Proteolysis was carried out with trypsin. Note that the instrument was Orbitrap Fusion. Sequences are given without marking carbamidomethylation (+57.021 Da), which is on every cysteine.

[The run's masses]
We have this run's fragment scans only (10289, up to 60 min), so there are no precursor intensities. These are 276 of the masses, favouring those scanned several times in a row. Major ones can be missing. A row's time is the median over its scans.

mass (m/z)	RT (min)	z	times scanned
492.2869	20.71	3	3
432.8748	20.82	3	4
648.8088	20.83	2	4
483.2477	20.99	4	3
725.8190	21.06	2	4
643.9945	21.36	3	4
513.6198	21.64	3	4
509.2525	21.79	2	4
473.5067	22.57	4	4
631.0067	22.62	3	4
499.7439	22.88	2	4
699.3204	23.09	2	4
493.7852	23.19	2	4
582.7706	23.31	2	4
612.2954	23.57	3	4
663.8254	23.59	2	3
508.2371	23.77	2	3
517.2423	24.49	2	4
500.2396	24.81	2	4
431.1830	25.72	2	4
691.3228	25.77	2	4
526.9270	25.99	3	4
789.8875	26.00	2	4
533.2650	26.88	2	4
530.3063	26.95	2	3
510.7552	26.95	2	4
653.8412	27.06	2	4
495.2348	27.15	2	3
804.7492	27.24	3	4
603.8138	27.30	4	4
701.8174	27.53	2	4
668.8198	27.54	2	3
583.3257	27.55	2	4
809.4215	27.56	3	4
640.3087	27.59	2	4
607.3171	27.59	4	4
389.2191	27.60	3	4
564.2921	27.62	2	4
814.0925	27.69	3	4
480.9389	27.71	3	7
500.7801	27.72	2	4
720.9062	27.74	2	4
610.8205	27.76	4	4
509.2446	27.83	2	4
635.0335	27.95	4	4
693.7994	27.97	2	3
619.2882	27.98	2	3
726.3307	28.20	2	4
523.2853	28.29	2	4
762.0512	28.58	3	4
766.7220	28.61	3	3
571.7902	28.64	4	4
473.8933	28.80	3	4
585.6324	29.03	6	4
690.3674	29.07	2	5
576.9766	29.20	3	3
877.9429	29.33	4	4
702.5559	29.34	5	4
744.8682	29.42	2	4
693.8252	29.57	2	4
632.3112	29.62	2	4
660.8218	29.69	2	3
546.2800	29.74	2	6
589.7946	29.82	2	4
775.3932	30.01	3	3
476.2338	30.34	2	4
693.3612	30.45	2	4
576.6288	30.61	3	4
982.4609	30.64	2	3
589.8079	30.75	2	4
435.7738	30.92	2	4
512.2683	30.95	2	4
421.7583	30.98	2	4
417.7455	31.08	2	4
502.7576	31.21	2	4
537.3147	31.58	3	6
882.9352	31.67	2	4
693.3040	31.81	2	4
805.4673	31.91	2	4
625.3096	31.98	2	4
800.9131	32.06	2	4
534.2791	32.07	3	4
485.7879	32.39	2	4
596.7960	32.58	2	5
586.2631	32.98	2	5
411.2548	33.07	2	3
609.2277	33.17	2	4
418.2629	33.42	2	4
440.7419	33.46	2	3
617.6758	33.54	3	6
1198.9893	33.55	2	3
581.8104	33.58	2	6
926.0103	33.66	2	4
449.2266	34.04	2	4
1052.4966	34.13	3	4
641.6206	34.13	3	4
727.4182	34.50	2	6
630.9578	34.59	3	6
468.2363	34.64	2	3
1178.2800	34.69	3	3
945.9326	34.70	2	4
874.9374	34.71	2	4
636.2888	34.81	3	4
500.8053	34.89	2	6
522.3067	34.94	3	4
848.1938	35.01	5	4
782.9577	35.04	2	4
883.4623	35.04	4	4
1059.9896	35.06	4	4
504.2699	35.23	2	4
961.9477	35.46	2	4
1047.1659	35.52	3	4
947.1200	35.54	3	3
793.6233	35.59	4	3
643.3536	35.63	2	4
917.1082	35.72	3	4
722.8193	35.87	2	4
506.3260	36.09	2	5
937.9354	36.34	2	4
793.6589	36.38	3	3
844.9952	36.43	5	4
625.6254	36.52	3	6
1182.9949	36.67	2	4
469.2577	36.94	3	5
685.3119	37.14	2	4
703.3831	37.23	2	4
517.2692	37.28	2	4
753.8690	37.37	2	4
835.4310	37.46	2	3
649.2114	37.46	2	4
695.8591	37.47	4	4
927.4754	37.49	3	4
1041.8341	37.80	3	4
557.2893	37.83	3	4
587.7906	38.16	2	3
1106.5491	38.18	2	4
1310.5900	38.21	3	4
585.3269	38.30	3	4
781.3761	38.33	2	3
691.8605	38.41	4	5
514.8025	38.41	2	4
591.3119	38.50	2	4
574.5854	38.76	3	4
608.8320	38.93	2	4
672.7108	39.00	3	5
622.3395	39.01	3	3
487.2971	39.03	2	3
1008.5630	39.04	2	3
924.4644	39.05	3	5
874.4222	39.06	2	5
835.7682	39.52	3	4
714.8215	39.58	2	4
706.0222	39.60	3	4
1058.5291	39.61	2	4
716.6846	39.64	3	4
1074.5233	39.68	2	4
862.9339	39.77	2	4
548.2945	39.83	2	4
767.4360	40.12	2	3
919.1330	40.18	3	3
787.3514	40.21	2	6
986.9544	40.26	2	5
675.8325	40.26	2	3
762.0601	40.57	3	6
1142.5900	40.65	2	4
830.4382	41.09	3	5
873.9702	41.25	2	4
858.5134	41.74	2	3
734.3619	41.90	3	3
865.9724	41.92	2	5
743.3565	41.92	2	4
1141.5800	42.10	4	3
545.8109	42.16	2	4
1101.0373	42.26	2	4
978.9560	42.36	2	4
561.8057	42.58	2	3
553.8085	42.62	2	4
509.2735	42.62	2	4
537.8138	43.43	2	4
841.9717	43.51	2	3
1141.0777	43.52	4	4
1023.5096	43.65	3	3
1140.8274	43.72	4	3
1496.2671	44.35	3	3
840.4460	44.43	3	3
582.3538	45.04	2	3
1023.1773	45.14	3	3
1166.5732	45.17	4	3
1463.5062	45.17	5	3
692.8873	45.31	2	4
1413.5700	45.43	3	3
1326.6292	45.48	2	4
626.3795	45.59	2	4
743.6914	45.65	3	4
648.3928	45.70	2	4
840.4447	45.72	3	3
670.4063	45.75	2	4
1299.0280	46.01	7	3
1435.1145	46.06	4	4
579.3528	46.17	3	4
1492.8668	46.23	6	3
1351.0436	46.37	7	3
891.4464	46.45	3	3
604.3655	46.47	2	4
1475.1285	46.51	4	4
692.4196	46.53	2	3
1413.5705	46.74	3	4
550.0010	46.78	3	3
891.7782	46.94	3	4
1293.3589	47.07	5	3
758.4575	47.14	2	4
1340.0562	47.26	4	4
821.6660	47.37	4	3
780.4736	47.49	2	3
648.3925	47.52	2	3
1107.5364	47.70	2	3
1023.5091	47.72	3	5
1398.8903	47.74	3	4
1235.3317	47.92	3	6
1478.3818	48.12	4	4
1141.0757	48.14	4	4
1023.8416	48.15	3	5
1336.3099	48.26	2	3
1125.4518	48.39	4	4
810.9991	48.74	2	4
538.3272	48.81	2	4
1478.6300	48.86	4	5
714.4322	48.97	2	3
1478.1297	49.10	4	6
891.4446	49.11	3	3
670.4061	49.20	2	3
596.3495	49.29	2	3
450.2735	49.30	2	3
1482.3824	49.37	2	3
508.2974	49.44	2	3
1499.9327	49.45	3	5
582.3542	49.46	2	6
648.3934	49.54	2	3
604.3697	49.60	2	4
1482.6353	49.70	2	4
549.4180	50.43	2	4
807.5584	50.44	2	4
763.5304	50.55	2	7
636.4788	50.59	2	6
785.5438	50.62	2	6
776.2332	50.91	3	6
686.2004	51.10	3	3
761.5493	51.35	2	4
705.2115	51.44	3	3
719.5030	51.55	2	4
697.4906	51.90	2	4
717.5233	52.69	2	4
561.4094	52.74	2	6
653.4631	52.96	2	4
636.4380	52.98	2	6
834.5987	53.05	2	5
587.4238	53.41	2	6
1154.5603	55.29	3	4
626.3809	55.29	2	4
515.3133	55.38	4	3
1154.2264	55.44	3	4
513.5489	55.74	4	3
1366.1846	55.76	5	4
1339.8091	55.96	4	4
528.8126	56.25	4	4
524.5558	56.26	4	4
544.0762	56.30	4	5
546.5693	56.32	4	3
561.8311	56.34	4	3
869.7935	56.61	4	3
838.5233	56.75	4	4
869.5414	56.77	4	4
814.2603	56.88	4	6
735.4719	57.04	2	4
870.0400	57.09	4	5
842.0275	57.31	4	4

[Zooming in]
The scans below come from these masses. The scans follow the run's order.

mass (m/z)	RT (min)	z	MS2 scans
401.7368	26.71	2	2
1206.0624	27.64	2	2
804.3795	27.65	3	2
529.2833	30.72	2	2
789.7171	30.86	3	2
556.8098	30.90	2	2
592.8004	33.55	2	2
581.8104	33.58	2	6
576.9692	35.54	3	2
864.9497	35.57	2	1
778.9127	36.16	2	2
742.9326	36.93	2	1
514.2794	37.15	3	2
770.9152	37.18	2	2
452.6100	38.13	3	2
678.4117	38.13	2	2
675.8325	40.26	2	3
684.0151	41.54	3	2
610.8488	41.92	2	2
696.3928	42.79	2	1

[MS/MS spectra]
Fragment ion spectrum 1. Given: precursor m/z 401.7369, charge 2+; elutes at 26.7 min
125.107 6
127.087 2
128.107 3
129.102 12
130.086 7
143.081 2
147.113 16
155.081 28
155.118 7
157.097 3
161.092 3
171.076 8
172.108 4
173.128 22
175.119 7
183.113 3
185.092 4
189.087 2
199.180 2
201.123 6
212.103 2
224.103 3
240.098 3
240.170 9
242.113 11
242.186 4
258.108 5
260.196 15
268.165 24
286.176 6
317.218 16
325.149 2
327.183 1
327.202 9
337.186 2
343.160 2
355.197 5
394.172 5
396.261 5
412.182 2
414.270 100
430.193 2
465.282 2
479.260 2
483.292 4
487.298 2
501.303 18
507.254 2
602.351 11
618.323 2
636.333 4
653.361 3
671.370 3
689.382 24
What each peak is: 147.113 y1 +K; 260.196 y2 +L; 317.218 y3 +G; 414.270 y4 +P; 501.303 y5 +S; 602.351 y6 +T; 689.382 y7 +S; 201.123 b2 +LS; 129.102 y1-H2O; 130.086 y1-NH3; 242.186 y2-H2O; 396.261 y4-H2O; 483.292 y5-H2O; 671.370 y7-H2O; 183.113 b2-H2O; 173.128 a2; 127.087 int. PG-CO; 155.081 int. PG; 157.097 int. SP-CO; 161.092 int. ST-CO; 171.076 int. ST-H2O; 185.092 int. SP; 189.087 int. ST; 224.103 int. SPG-H2O; 242.113 int. SPG; 268.165 int. PGL; 343.160 int. TSPG; 355.197 int. SPGL
Best hit: LSTSPGLK (0.99)

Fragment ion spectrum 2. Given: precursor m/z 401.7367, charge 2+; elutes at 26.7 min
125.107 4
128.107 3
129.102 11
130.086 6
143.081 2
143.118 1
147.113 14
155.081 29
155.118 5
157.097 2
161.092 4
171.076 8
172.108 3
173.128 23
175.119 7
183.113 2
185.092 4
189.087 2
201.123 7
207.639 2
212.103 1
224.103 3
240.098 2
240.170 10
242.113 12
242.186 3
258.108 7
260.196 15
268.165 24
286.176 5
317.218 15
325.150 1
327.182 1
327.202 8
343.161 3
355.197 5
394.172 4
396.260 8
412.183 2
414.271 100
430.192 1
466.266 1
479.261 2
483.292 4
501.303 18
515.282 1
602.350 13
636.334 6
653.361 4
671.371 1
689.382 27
Same precursor as scan 1 and at about the same time. The peaks in common include that scan's b2, y1, y2, y3, y4, y5, y6 and y7.
What each peak is: 147.113 y1 +K; 260.196 y2 +L; 317.218 y3 +G; 414.271 y4 +P; 207.639 y4^2; 501.303 y5 +S; 602.350 y6 +T; 689.382 y7 +S; 201.123 b2 +LS; 129.102 y1-H2O; 130.086 y1-NH3; 242.186 y2-H2O; 396.260 y4-H2O; 483.292 y5-H2O; 671.371 y7-H2O; 183.113 b2-H2O; 173.128 a2; 155.081 int. PG; 157.097 int. SP-CO; 161.092 int. ST-CO; 171.076 int. ST-H2O; 185.092 int. SP; 189.087 int. ST; 224.103 int. SPG-H2O; 242.113 int. SPG; 268.165 int. PGL; 343.161 int. TSPG; 355.197 int. SPGL
Best hit: LSTSPGLK (0.99)

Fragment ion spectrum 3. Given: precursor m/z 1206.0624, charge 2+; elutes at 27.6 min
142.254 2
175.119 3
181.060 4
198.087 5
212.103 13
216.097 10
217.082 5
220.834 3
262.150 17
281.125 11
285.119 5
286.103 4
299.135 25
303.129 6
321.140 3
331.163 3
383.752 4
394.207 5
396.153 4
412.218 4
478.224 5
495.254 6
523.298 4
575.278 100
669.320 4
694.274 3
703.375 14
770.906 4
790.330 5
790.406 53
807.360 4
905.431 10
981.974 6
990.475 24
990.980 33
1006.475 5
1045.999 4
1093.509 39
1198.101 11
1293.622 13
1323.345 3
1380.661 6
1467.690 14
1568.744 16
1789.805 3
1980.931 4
What each peak is: 175.119 y1 +R; 262.150 y2 +S; 478.224 y4 +SE; 575.278 y5 +P; 703.375 y6 +K; 790.406 y7 +S; 905.431 y8 +D; 1006.475 y9 +T; 1093.509 y10 +S; 1293.622 y12 +SI; 1380.661 y13 +S; 1467.690 y14 +S; 1568.744 y15 +T; 990.475 y19^2; 217.082 b2 +ES; 981.974 y19-NH3^2; 1045.999 y20-NH3^2; 286.103 b3-H2O; 198.087 int. SQ-H2O; 212.103 int. PN; 216.097 int. SQ; 281.125 int. PNS-H2O; 285.119 int. SSQ-H2O; 299.135 int. PNS; 303.129 int. SSQ; 331.163 int. DSK; 412.218 int. PNSL; 990.980 y19^2 isotope
Best hit: ESSQPNSLTSSSISTDSKPSESR (0.99)

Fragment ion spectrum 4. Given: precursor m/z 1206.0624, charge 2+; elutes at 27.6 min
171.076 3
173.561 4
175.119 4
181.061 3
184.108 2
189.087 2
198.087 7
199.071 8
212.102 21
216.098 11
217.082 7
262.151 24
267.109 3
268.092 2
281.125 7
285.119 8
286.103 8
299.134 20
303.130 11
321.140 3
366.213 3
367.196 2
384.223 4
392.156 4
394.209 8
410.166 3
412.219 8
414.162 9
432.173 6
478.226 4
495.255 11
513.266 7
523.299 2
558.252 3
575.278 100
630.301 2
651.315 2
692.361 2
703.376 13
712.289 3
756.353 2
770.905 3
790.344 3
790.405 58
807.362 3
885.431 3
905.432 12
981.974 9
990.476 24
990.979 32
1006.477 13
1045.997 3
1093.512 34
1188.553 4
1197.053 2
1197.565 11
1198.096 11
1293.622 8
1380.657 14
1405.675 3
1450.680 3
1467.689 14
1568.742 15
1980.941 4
The same precursor as scan 3 and at about the same time. Recurring here: scan 3's y8, y9, y10, y12, y13, y14, y15 and y19^2.
What each peak is: 175.119 y1 +R; 262.151 y2 +S; 478.226 y4 +SE; 575.278 y5 +P; 703.376 y6 +K; 790.405 y7 +S; 905.432 y8 +D; 1006.477 y9 +T; 1093.512 y10 +S; 1293.622 y12 +SI; 1380.657 y13 +S; 1467.689 y14 +S; 1568.742 y15 +T; 990.476 y19^2; 217.082 b2 +ES; 432.173 b4 +SQ; 558.252 y5-NH3; 981.974 y19-NH3^2; 1045.997 y20-NH3^2; 199.071 b2-H2O; 286.103 b3-H2O; 414.162 b4-H2O; 712.289 b7-H2O; 189.087 a2; 1197.053 precursor-H2O^2; 184.108 int. PN-CO; 198.087 int. SQ-H2O; 212.102 int. PN; 216.098 int. SQ; 281.125 int. PNS-H2O; 285.119 int. SSQ-H2O; 299.134 int. PNS; 303.130 int. SSQ; 412.219 int. PNSL; 513.266 int. PNSLT; 990.979 y19^2 isotope
Best hit: ESSQPNSLTSSSISTDSKPSESR (0.99)

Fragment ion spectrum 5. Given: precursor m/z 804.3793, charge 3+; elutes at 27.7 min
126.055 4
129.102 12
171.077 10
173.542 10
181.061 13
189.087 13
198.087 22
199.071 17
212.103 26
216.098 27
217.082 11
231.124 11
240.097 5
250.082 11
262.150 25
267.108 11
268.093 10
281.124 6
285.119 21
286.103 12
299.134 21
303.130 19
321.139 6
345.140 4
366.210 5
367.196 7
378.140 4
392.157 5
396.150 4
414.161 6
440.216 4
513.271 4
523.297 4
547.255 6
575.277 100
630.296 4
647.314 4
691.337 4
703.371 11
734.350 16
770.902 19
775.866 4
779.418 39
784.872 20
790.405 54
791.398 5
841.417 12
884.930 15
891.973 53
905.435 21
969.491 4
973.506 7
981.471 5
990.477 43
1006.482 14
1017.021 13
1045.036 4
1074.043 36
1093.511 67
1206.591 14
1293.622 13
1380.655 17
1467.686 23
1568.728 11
The same neutral mass as scan 3, in a different charge state and at about the same time. Recurring here: that scan's y8, y9, y10, y12, y13, y14, y15 and y19^2.
What each peak is: 262.150 y2 +SR; 575.277 y5 +PSE; 703.371 y6 +K; 790.405 y7 +S; 905.435 y8 +D; 1006.482 y9 +T; 1093.511 y10 +S; 547.255 y10^2; 1206.591 y11 +I; 1293.622 y12 +S; 647.314 y12^2; 1380.655 y13 +S; 1467.686 y14 +S; 734.350 y14^2; 1568.728 y15 +T; 784.872 y15^2; 841.417 y16^2 +L; 884.930 y17^2 +S; 990.477 y19^2 +PN; 217.082 b2 +ES; 775.866 y15-H2O^2; 981.471 y19-H2O^2; 199.071 b2-H2O; 286.103 b3-H2O; 414.161 b4-H2O; 189.087 a2; 198.087 int. SQ-H2O; 212.103 int. PN; 216.098 int. SQ; 281.124 int. PNS-H2O; 285.119 int. SSQ-H2O; 299.134 int. PNS; 303.130 int. SSQ
Best hit: ESSQPNSLTSSSISTDSKPSESR (0.99)

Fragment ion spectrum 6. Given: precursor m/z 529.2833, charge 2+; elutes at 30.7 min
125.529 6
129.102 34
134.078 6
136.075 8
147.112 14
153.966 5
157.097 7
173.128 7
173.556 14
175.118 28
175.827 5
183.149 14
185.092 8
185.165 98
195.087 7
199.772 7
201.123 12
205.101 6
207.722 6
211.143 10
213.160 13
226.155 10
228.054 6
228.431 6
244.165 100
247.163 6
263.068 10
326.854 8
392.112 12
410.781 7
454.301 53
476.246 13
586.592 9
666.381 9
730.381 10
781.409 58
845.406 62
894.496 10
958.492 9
What each peak is: 147.112 y1 +K; 244.165 y2 +P; 454.301 y4 +PL; 730.381 y6 +M[+15.9949]E; 845.406 y7 +D; 958.492 y8 +L; 213.160 b2 +VL; 129.102 y1-H2O; 226.155 y2-H2O; 666.381 y6-CH4SO; 781.409 y7-CH4SO; 894.496 y8-CH4SO; 185.165 a2; 183.149 int. PL-CO; 211.143 int. PL; 263.068 int. DM[+15.9949]; 392.112 int. DM[+15.9949]E
Best hit: VLDM[+15.9949]EPLPK (0.99)

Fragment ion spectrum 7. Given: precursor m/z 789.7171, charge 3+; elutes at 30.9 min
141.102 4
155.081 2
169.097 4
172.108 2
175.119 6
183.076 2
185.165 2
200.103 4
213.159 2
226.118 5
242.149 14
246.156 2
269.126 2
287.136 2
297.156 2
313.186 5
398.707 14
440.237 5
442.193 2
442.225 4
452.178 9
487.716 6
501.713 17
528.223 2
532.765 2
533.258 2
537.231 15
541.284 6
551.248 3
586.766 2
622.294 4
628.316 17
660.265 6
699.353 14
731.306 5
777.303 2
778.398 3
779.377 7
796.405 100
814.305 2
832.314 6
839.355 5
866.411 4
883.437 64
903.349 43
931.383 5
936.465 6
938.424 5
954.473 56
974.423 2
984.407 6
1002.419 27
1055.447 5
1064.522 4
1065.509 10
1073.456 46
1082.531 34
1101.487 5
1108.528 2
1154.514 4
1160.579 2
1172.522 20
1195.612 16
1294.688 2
What each peak is: no ion series assigned
Best hit: not identified

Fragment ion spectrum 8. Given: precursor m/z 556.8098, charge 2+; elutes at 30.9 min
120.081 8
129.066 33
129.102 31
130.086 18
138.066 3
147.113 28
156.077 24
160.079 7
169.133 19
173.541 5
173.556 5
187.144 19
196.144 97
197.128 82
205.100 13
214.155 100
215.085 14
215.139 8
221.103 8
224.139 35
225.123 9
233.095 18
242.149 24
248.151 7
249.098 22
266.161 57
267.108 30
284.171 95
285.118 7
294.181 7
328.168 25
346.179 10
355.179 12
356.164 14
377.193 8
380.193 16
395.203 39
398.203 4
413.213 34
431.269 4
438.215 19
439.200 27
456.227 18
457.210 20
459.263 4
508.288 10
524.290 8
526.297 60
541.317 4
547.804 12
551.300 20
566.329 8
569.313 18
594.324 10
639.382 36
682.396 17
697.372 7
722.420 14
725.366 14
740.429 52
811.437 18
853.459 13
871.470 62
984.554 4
What each peak is: 147.113 y1 +K; 284.171 y2 +H; 413.213 y3 +E; 526.297 y4 +I; 639.382 y5 +I; 740.429 y6 +T; 871.470 y7 +M; 984.554 y8 +I; 242.149 b2 +QI; 129.102 y1-H2O; 130.086 y1-NH3; 266.161 y2-H2O; 395.203 y3-H2O; 508.288 y4-H2O; 722.420 y6-H2O; 853.459 y7-H2O; 224.139 b2-H2O; 225.123 b2-NH3; 355.179 b3-H2O; 356.164 b3-NH3; 456.227 b4-H2O; 457.210 b4-NH3; 569.313 b5-H2O; 682.396 b6-H2O; 811.437 b7-H2O; 214.155 a2; 547.804 precursor-H2O^2; 187.144 int. TI-CO; 197.128 int. TI-H2O; 205.100 int. MT-CO; 215.085 int. MT-H2O; 215.139 int. TI; 233.095 int. MT; 249.098 int. EH-H2O; 267.108 int. EH; 328.168 int. IMT-H2O; 346.179 int. IMT; 380.193 int. IEH; 459.263 int. IMTI
Best hit: QIMTIIEHK (0.99)

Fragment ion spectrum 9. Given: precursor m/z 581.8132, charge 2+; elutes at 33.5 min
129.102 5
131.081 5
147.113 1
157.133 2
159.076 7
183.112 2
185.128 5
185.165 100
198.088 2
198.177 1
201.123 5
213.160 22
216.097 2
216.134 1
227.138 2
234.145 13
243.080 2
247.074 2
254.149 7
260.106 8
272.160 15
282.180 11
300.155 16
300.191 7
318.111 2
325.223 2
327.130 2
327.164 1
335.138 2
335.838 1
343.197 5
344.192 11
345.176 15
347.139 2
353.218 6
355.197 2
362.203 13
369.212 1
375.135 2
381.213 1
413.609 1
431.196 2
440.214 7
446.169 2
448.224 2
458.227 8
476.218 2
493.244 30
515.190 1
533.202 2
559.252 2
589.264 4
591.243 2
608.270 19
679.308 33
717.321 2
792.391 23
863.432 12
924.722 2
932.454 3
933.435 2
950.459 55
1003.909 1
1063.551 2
What each peak is: 147.113 y1 +K; 234.145 y2 +S; 362.203 y3 +Q; 493.244 y4 +M; 608.270 y5 +D; 679.308 y6 +A; 792.391 y7 +L; 863.432 y8 +A; 950.459 y9 +S; 1063.551 y10 +I; 213.160 b2 +VI; 300.191 b3 +S; 129.102 y1-H2O; 216.134 y2-H2O; 344.192 y3-H2O; 345.176 y3-NH3; 476.218 y4-NH3; 591.243 y5-NH3; 932.454 y9-H2O; 933.435 y9-NH3; 282.180 b3-H2O; 353.218 b4-H2O; 185.165 a2; 131.081 int. SA-CO; 157.133 int. AL-CO; 159.076 int. SA; 183.112 int. IS-H2O; 185.128 int. AL; 198.088 int. QS-H2O; 201.123 int. IS; 216.097 int. QS; 247.074 int. DM; 254.149 int. ISA-H2O; 260.106 int. MQ; 272.160 int. ISA; 300.155 int. LAD; 318.111 int. ADM; 343.197 int. SALA; 347.139 int. MQS; 375.135 int. DMQ; 431.196 int. LADM; 446.169 int. ADMQ
Best hit: VISALADMQSK (0.99)

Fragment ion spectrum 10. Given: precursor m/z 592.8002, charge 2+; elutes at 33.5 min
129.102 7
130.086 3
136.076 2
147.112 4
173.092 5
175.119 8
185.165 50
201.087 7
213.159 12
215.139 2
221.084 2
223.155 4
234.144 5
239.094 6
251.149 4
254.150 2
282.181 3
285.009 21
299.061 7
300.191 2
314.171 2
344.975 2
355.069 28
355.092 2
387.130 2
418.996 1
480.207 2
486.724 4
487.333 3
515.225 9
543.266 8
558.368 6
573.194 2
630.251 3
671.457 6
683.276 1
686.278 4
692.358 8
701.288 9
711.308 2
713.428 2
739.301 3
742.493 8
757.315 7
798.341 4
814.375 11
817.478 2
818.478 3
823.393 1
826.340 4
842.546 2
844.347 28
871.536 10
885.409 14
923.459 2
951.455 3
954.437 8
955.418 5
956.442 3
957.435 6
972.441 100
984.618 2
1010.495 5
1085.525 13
Relative to scan 9, this peptide measures about 21.97 Da heavier. Recurring here: that scan's b2, b3, y1 and y2. Shifted by that mass: that scan's y5 to 630.251, y6 to 701.288, y7 to 814.375, y8 to 885.409, y9 to 972.441.
What each peak is: 147.112 y1 +K; 234.144 y2 +S; 630.251 y5 +D[+21.9819]MQ; 701.288 y6 +A; 814.375 y7 +L; 885.409 y8 +A; 972.441 y9 +S; 486.724 y9^2; 1085.525 y10 +I; 543.266 y10^2; 213.159 b2 +VI; 300.191 b3 +S; 692.358 b7; 823.393 b8 +M; 951.455 b9 +Q; 129.102 y1-H2O; 130.086 y1-NH3; 683.276 y6-H2O; 954.437 y9-H2O; 955.418 y9-NH3; 282.181 b3-H2O; 185.165 a2; 923.459 a9
Best hit: VISALADMQSK plus a sodium ion in place of a proton (+21.982 Da), site not determined (0.90)

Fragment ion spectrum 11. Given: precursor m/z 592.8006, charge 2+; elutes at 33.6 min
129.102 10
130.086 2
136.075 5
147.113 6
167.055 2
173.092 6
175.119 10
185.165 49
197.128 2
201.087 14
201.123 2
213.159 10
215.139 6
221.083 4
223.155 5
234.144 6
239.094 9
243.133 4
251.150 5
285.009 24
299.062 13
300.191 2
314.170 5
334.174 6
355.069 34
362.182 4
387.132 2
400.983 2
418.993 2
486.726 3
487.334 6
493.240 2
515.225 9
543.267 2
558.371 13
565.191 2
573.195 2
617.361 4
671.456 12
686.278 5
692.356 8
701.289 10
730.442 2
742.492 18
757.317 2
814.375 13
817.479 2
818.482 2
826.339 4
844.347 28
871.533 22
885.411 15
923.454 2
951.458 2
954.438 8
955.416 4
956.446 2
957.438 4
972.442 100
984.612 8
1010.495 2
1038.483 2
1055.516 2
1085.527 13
The same precursor as scan 10 and at about the same time. Recurring here: that scan's y2, y6, y7, y8, y9, y9^2, y10 and y10^2.
What each peak is: 147.113 y1 +K; 234.144 y2 +S; 493.240 y4 +MQ; 701.289 y6 +AD[+21.9819]; 814.375 y7 +L; 885.411 y8 +A; 972.442 y9 +S; 486.726 y9^2; 1085.527 y10 +I; 543.267 y10^2; 213.159 b2 +VI; 300.191 b3 +S; 692.356 b7; 951.458 b9 +MQ; 1038.483 b10 +S; 129.102 y1-H2O; 130.086 y1-NH3; 954.438 y9-H2O; 955.416 y9-NH3; 185.165 a2; 1010.495 a10; 201.123 int. IS
Best hit: VISALADMQSK plus a sodium ion in place of a proton (+21.982 Da), site not determined (0.90)

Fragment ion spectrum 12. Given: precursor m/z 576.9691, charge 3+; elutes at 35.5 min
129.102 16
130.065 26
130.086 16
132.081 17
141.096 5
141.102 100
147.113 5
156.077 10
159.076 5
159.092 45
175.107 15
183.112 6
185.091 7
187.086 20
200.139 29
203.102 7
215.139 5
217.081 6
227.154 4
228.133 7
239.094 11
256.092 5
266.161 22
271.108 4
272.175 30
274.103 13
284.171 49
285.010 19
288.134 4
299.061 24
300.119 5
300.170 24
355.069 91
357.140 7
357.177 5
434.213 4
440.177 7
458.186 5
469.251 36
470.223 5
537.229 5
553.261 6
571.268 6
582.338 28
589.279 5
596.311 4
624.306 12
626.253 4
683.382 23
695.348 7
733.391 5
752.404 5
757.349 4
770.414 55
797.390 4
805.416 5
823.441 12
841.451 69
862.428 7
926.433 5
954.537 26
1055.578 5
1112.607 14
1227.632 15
What each peak is: 147.113 y1 +K; 284.171 y2 +H; 469.251 y4 +GQ; 582.338 y5 +L; 683.382 y6 +T; 770.414 y7 +S; 841.451 y8 +A; 954.537 y9 +L; 1055.578 y10 +T; 1112.607 y11 +G; 1227.632 y12 +D; 300.170 b2 +IW; 129.102 y1-H2O; 130.086 y1-NH3; 266.161 y2-H2O; 752.404 y7-H2O; 823.441 y8-H2O; 757.349 b7-H2O; 272.175 a2; 159.076 int. GT; 175.107 int. TT-CO; 185.091 int. TT-H2O; 203.102 int. TT; 215.139 int. TL; 217.081 int. TD; 256.092 int. TDG-H2O; 274.103 int. TDG; 288.134 int. WT; 159.092 immonium W
Best hit: IWTTDGTLASTLGQHK (0.99)

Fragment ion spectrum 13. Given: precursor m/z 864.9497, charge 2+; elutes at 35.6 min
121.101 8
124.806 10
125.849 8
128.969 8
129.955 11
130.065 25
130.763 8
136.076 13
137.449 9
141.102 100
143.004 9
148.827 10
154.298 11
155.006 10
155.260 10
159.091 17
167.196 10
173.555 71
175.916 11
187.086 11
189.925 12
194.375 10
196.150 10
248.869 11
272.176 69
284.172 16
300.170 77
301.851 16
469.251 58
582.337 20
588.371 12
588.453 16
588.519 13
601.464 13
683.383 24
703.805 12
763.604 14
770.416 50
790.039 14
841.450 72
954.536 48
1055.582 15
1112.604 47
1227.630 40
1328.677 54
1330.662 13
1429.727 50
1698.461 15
Same neutral mass as scan 12, in a different charge state and at about the same time. Recurring here: scan 12's y5, y6, y7, y8, y9, y10, y11 and y12.
What each peak is: 284.172 y2 +HK; 469.251 y4 +GQ; 582.337 y5 +L; 683.383 y6 +T; 770.416 y7 +S; 841.450 y8 +A; 954.536 y9 +L; 1055.582 y10 +T; 1112.604 y11 +G; 1227.630 y12 +D; 1328.677 y13 +T; 1429.727 y14 +T; 300.170 b2 +IW; 272.176 a2; 159.091 immonium W
Best hit: IWTTDGTLASTLGQHK (0.99)

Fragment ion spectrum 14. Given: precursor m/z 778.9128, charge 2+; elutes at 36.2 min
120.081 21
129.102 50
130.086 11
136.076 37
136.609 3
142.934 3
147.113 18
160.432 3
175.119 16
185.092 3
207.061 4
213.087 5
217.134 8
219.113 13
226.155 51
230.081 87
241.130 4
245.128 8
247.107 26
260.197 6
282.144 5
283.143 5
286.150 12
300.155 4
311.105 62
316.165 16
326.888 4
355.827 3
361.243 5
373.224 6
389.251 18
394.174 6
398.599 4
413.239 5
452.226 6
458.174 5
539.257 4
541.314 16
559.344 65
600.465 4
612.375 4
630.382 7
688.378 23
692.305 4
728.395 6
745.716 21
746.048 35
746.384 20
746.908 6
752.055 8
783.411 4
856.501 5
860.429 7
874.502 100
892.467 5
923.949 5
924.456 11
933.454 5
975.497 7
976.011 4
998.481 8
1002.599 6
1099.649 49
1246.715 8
What each peak is: 147.113 y1 +K; 260.197 y2 +L; 361.243 y3 +T; 559.344 y5 +PT; 630.382 y6 +A; 874.502 y8 +PF; 1002.599 y9 +K; 1099.649 y10 +P; 1246.715 y11 +F; 311.105 b2 +YM[+15.9949]; 458.174 b3 +F; 998.481 b8; 129.102 y1-H2O; 130.086 y1-NH3; 612.375 y6-H2O; 688.378 y12-H2O^2; 247.107 b2-CH4SO; 394.174 b3-CH4SO; 746.908 precursor-CH4SO^2; 217.134 int. FP-CO; 219.113 int. FA; 226.155 int. PK; 245.128 int. FP; 282.144 int. PTT-H2O; 300.155 int. PTT; 316.165 int. PFA; 373.224 int. FPK; 413.239 int. PTTL; 541.314 int. PKPFA; 120.081 immonium F; 136.076 immonium Y
Best hit: YM[+15.9949]FPKPFAPTTLK (0.99)

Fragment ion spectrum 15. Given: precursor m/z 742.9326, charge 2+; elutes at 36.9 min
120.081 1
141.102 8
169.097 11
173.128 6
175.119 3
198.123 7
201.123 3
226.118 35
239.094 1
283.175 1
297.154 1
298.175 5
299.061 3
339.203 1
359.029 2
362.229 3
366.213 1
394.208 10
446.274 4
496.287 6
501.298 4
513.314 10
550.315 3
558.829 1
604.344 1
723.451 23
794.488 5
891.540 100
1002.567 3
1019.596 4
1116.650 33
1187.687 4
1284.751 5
What each peak is: 175.119 y1 +R; 513.314 y4 +PQL; 723.451 y6 +PI; 794.488 y7 +A; 891.540 y8 +P; 446.274 y8^2; 1019.596 y9 +Q; 1116.650 y10 +P; 558.829 y10^2; 1187.687 y11 +A; 1284.751 y12 +P; 201.123 b2 +SL; 298.175 b3 +P; 496.287 y4-NH3; 1002.567 y9-NH3; 550.315 y10-NH3^2; 173.128 a2; 141.102 int. PA-CO; 169.097 int. PA; 198.123 int. PQ-CO; 226.118 int. PQ; 297.154 int. APQ; 339.203 int. IPQ; 394.208 int. PAPQ; 604.344 int. PQPAPI
Best hit: SLPAPQPAPIPQLR (0.99)

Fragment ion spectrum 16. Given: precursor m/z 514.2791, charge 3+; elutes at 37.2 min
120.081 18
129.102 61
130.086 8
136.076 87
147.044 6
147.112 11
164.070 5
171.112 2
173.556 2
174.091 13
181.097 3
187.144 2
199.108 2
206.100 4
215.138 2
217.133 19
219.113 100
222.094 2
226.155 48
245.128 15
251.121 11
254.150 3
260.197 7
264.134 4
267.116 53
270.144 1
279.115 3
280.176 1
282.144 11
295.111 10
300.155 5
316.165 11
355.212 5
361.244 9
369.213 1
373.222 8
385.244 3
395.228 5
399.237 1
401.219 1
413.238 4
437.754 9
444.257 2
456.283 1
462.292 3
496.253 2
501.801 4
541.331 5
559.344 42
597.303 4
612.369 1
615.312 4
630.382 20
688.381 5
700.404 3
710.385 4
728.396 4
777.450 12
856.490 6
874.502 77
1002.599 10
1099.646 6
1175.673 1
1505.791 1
Against scan 14, this peptide measures about 16.00 Da lighter. Shared peaks include scan 14's y1, y2, y3, y5, y6, y8, y9 and y10. Moved by the same mass: that scan's b2 to 295.111.
What each peak is: 147.112 y1 +K; 260.197 y2 +L; 361.244 y3 +T; 462.292 y4 +T; 559.344 y5 +P; 280.176 y5^2; 630.382 y6 +A; 777.450 y7 +F; 874.502 y8 +P; 437.754 y8^2; 1002.599 y9 +K; 501.801 y9^2; 1099.646 y10 +P; 295.111 b2 +YM; 129.102 y1-H2O; 130.086 y1-NH3; 541.331 y5-H2O; 612.369 y6-H2O; 856.490 y8-H2O; 267.116 a2; 171.112 int. PT-CO; 181.097 int. PT-H2O; 187.144 int. TL-CO; 199.108 int. PT; 215.138 int. TL; 217.133 int. FP-CO; 219.113 int. FA; 226.155 int. PK; 245.128 int. FP; 251.121 int. MF-CO; 270.144 int. APT; 279.115 int. MF; 282.144 int. PTT-H2O; 300.155 int. PTT; 316.165 int. PFA; 373.222 int. FPK; 413.238 int. PTTL; 444.257 int. KPFA; 615.312 int. PFAPTT; 120.081 immonium F; 136.076 immonium Y
Best hit: YMFPKPFAPTTLK (0.99)

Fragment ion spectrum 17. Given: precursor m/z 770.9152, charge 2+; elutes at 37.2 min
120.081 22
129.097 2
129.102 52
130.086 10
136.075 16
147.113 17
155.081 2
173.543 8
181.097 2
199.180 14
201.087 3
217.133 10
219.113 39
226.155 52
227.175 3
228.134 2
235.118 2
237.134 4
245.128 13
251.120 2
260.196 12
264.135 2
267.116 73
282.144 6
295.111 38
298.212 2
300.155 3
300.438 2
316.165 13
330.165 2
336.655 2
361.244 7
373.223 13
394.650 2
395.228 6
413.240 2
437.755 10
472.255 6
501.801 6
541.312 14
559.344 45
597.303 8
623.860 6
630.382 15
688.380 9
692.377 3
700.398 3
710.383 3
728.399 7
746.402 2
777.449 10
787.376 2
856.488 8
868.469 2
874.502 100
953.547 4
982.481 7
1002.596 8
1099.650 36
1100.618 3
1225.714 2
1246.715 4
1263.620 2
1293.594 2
The same neutral mass as scan 16, in a different charge state and at about the same time. Recurring here: that scan's y5, y6, y7, y8, y8^2, y9, y9^2 and y10.
What each peak is: 147.113 y1 +K; 260.196 y2 +L; 361.244 y3 +T; 559.344 y5 +PT; 630.382 y6 +A; 777.449 y7 +F; 874.502 y8 +P; 437.755 y8^2; 1002.596 y9 +K; 501.801 y9^2; 1099.650 y10 +P; 1246.715 y11 +F; 623.860 y11^2; 295.111 b2 +YM; 982.481 b8; 129.102 y1-H2O; 130.086 y1-NH3; 856.488 y8-H2O; 1263.620 b11-H2O; 267.116 a2; 217.133 int. FP-CO; 219.113 int. FA; 226.155 int. PK; 245.128 int. FP; 282.144 int. PTT-H2O; 300.155 int. PTT; 316.165 int. PFA; 373.223 int. FPK; 413.240 int. PTTL; 541.312 int. PKPFA; 120.081 immonium F; 136.075 immonium Y
Best hit: YMFPKPFAPTTLK (0.99)

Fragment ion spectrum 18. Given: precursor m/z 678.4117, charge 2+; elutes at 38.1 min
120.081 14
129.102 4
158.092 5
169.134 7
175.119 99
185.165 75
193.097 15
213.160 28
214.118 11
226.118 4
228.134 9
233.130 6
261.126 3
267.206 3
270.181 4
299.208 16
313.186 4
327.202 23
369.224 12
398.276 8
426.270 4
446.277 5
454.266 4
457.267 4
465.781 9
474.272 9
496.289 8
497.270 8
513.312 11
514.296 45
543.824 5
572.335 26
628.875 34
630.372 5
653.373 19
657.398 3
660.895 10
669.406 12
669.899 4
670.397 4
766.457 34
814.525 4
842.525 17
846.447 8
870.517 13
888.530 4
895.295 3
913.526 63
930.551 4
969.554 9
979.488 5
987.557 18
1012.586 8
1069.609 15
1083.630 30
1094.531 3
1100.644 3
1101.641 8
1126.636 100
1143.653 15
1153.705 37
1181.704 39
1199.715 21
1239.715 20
What each peak is: 175.119 y1 +R; 514.296 y4 +PLE; 670.397 y5 +R; 930.551 y7 +FL; 465.781 y7^2; 543.824 y9^2 +GV; 1143.653 y10 +G; 572.335 y10^2; 628.875 y11^2 +L; 213.160 b2 +VL; 270.181 b3 +G; 327.202 b4 +G; 426.270 b5 +V; 842.525 b8 +FLR; 1181.704 b11 +PLE; 158.092 y1-NH3; 496.289 y4-H2O; 497.270 y4-NH3; 653.373 y5-NH3; 766.457 y6-NH3; 913.526 y7-NH3; 457.267 y7-NH3^2; 1012.586 y8-NH3; 1069.609 y9-NH3; 1126.636 y10-NH3; 1239.715 y11-NH3; 185.165 a2; 299.208 a4; 398.276 a5; 814.525 a8; 1153.705 a11; 669.406 precursor-H2O^2; 669.899 precursor-NH3^2; 214.118 int. GGV; 228.134 int. LGG; 120.081 immonium F
Best hit: VLGGVFLRPLER (0.99)

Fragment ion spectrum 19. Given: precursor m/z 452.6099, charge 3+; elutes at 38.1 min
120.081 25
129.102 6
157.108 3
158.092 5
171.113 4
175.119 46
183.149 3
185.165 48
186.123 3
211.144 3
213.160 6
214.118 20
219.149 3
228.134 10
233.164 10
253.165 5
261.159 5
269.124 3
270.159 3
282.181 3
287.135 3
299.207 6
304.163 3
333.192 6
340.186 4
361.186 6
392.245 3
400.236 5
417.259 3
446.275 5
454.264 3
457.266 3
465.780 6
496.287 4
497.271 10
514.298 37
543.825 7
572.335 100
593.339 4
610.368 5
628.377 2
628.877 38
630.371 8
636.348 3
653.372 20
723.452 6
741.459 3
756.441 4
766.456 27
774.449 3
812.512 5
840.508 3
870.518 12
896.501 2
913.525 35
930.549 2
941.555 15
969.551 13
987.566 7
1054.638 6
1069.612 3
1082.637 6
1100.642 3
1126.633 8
The same neutral mass as scan 18, in a different charge state and at about the same time. The peaks in common include scan 18's b2, y1, y4, y7, y7^2, y9^2, y10^2 and y11^2.
What each peak is: 175.119 y1 +R; 304.163 y2 +E; 514.298 y4 +PL; 392.245 y6^2 +LR; 930.549 y7 +F; 465.780 y7^2; 543.825 y9^2 +GV; 572.335 y10^2 +G; 628.877 y11^2 +L; 213.160 b2 +VL; 157.108 y1-H2O; 158.092 y1-NH3; 287.135 y2-NH3; 496.287 y4-H2O; 497.271 y4-NH3; 653.372 y5-NH3; 766.456 y6-NH3; 913.525 y7-NH3; 457.266 y7-NH3^2; 1069.612 y9-NH3; 1126.633 y10-NH3; 185.165 a2; 171.113 int. LG; 183.149 int. PL-CO; 211.144 int. PL; 214.118 int. GGV; 228.134 int. LGG; 233.164 int. FL-CO; 261.159 int. FL; 340.186 int. PLE; 361.186 int. GGVF; 417.259 int. FLR; 120.081 immonium F
Best hit: VLGGVFLRPLER (0.99)

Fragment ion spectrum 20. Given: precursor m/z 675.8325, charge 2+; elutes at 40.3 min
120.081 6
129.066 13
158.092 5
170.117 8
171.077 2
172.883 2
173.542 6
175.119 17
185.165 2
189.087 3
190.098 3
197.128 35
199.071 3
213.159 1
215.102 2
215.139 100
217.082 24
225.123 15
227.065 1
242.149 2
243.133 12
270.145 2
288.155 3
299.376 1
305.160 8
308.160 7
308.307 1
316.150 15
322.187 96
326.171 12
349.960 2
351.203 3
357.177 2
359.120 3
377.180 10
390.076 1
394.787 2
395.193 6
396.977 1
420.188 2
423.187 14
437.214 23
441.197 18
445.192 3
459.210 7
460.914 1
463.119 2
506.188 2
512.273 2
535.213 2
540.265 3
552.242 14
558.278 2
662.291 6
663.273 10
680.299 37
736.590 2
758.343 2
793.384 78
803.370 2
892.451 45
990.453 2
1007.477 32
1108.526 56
What each peak is: 175.119 y1 +R; 322.187 y2 +F; 437.214 y3 +D; 552.242 y4 +D; 680.299 y5 +Q; 793.384 y6 +L; 892.451 y7 +V; 1007.477 y8 +D; 1108.526 y9 +T; 243.133 b2 +EI; 459.210 b4 +TD; 558.278 b5 +V; 158.092 y1-NH3; 305.160 y2-NH3; 420.188 y3-NH3; 535.213 y4-NH3; 662.291 y5-H2O; 663.273 y5-NH3; 990.453 y8-NH3; 225.123 b2-H2O; 326.171 b3-H2O; 441.197 b4-H2O; 540.265 b5-H2O; 215.139 a2; 185.165 int. VL-CO; 189.087 int. TD-CO; 199.071 int. TD-H2O; 213.159 int. VL; 215.102 int. DV; 217.082 int. TD; 242.149 int. LQ; 316.150 int. TDV; 357.177 int. LQD; 359.120 int. QDD; 506.188 int. QDDF; 120.081 immonium F
Best hit: EITDVLQDDFR (0.99)

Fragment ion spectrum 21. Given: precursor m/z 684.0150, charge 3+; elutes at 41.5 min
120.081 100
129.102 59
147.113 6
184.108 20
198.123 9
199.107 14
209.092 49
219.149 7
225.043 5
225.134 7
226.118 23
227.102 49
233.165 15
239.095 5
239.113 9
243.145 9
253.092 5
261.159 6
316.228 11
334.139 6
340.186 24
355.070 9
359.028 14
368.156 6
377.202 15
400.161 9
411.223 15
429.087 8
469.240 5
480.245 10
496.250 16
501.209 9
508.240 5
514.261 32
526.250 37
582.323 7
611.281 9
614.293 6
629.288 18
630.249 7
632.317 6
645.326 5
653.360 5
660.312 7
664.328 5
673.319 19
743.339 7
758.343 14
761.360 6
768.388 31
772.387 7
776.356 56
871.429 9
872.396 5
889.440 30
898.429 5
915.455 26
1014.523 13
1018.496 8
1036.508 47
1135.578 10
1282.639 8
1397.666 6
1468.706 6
What each peak is: 147.113 y1 +K; 377.202 y3 +TE; 514.261 y4 +H; 629.288 y5 +D; 776.356 y6 +F; 889.440 y7 +I; 1036.508 y8 +F; 1135.578 y9 +V; 1282.639 y10 +F; 1397.666 y11 +D; 1468.706 y12 +A; 243.145 b2 +NK; 469.240 b4 +PE; 582.323 b5 +L; 653.360 b6 +A; 768.388 b7 +D; 915.455 b8 +F; 1014.523 b9 +V; 129.102 y1-H2O; 496.250 y4-H2O; 611.281 y5-H2O; 758.343 y6-H2O; 871.429 y7-H2O; 1018.496 y8-H2O; 225.134 b2-H2O; 226.118 b2-NH3; 898.429 b8-NH3; 199.107 int. PE-CO; 209.092 int. PE-H2O; 227.102 int. PE; 233.165 int. FI-CO; 239.113 int. HT; 253.092 int. DH; 261.159 int. FI; 334.139 int. ADF; 340.186 int. PEL; 368.156 int. HTE; 400.161 int. FDH; 411.223 int. PELA; 501.209 int. FDHT; 526.250 int. PELAD; 673.319 int. PELADF; 120.081 immonium F
Best hit: NKPELADFVFIFDHTEK (0.99)

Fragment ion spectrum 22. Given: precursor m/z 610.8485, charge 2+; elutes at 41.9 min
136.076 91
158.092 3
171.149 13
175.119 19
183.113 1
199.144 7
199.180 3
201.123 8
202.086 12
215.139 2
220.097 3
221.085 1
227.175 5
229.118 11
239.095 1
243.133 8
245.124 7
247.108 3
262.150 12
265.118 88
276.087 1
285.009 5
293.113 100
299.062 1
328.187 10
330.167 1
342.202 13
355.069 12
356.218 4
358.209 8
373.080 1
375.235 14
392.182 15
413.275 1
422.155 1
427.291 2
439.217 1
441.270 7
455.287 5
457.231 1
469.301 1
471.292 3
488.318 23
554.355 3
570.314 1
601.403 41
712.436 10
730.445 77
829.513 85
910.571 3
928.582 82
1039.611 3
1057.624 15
What each peak is: 175.119 y1 +R; 262.150 y2 +S; 375.235 y3 +L; 488.318 y4 +I; 601.403 y5 +L; 730.445 y6 +E; 829.513 y7 +V; 928.582 y8 +V; 1057.624 y9 +E; 293.113 b2 +YE; 392.182 b3 +V; 158.092 y1-NH3; 245.124 y2-NH3; 358.209 y3-NH3; 471.292 y4-NH3; 712.436 y6-H2O; 910.571 y8-H2O; 1039.611 y9-H2O; 265.118 a2; 171.149 int. VV-CO; 183.113 int. LS-H2O; 199.144 int. VV; 199.180 int. LI-CO; 201.123 int. LS; 215.139 int. EL-CO; 227.175 int. LI; 229.118 int. EV; 243.133 int. EL; 328.187 int. EVV; 342.202 int. VEL; 356.218 int. ELI; 427.291 int. LILS; 441.270 int. VVEL; 455.287 int. VELI; 457.231 int. EVVE; 469.301 int. ELIL; 136.076 immonium Y
Best hit: YEVVELILSR (0.99)

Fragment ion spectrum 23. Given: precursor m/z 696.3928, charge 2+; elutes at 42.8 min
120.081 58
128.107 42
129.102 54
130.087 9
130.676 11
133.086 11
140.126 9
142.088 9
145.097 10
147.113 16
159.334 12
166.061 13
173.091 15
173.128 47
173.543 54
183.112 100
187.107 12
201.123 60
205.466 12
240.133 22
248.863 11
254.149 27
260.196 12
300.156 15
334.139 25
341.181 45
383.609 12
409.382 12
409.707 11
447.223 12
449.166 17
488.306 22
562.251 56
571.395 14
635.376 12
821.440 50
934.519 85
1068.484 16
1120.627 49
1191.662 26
What each peak is: 147.113 y1 +K; 260.196 y2 +L; 488.306 y4 +DL; 635.376 y5 +F; 821.440 y7 +DA; 934.519 y8 +L; 1120.627 y10 +SV; 1191.662 y11 +A; 201.123 b2 +VT; 129.102 y1-H2O; 130.087 y1-NH3; 183.112 b2-H2O; 254.149 b3-H2O; 341.181 b4-H2O; 173.128 a2; 145.097 int. TA-CO; 173.091 int. TA; 187.107 int. SV; 300.156 int. LDA; 334.139 int. DAF; 447.223 int. LDAF; 449.166 int. DAFD; 120.081 immonium F
Best hit: VTASVLDAFDLLK (0.99)

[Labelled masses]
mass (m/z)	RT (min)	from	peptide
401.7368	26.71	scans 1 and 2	LSTSPGLK
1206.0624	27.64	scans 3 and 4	ESSQPNSLTSSSISTDSKPSESR
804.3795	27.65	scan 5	ESSQPNSLTSSSISTDSKPSESR
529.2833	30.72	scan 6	VLDM[+15.9949]EPLPK
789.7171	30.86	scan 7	unknown
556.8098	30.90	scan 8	QIMTIIEHK
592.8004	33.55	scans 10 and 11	VISALADMQSK, carrying a sodium ion in place of a proton (+21.982 Da) at an undetermined site
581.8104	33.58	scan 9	VISALADMQSK
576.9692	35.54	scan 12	IWTTDGTLASTLGQHK
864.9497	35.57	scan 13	IWTTDGTLASTLGQHK
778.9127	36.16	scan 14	YM[+15.9949]FPKPFAPTTLK
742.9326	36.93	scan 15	SLPAPQPAPIPQLR
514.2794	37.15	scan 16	YMFPKPFAPTTLK
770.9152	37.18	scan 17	YMFPKPFAPTTLK
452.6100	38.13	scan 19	VLGGVFLRPLER
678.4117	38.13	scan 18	VLGGVFLRPLER
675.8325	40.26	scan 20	EITDVLQDDFR
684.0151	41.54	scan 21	NKPELADFVFIFDHTEK
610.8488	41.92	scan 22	YEVVELILSR
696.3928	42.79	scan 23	VTASVLDAFDLLK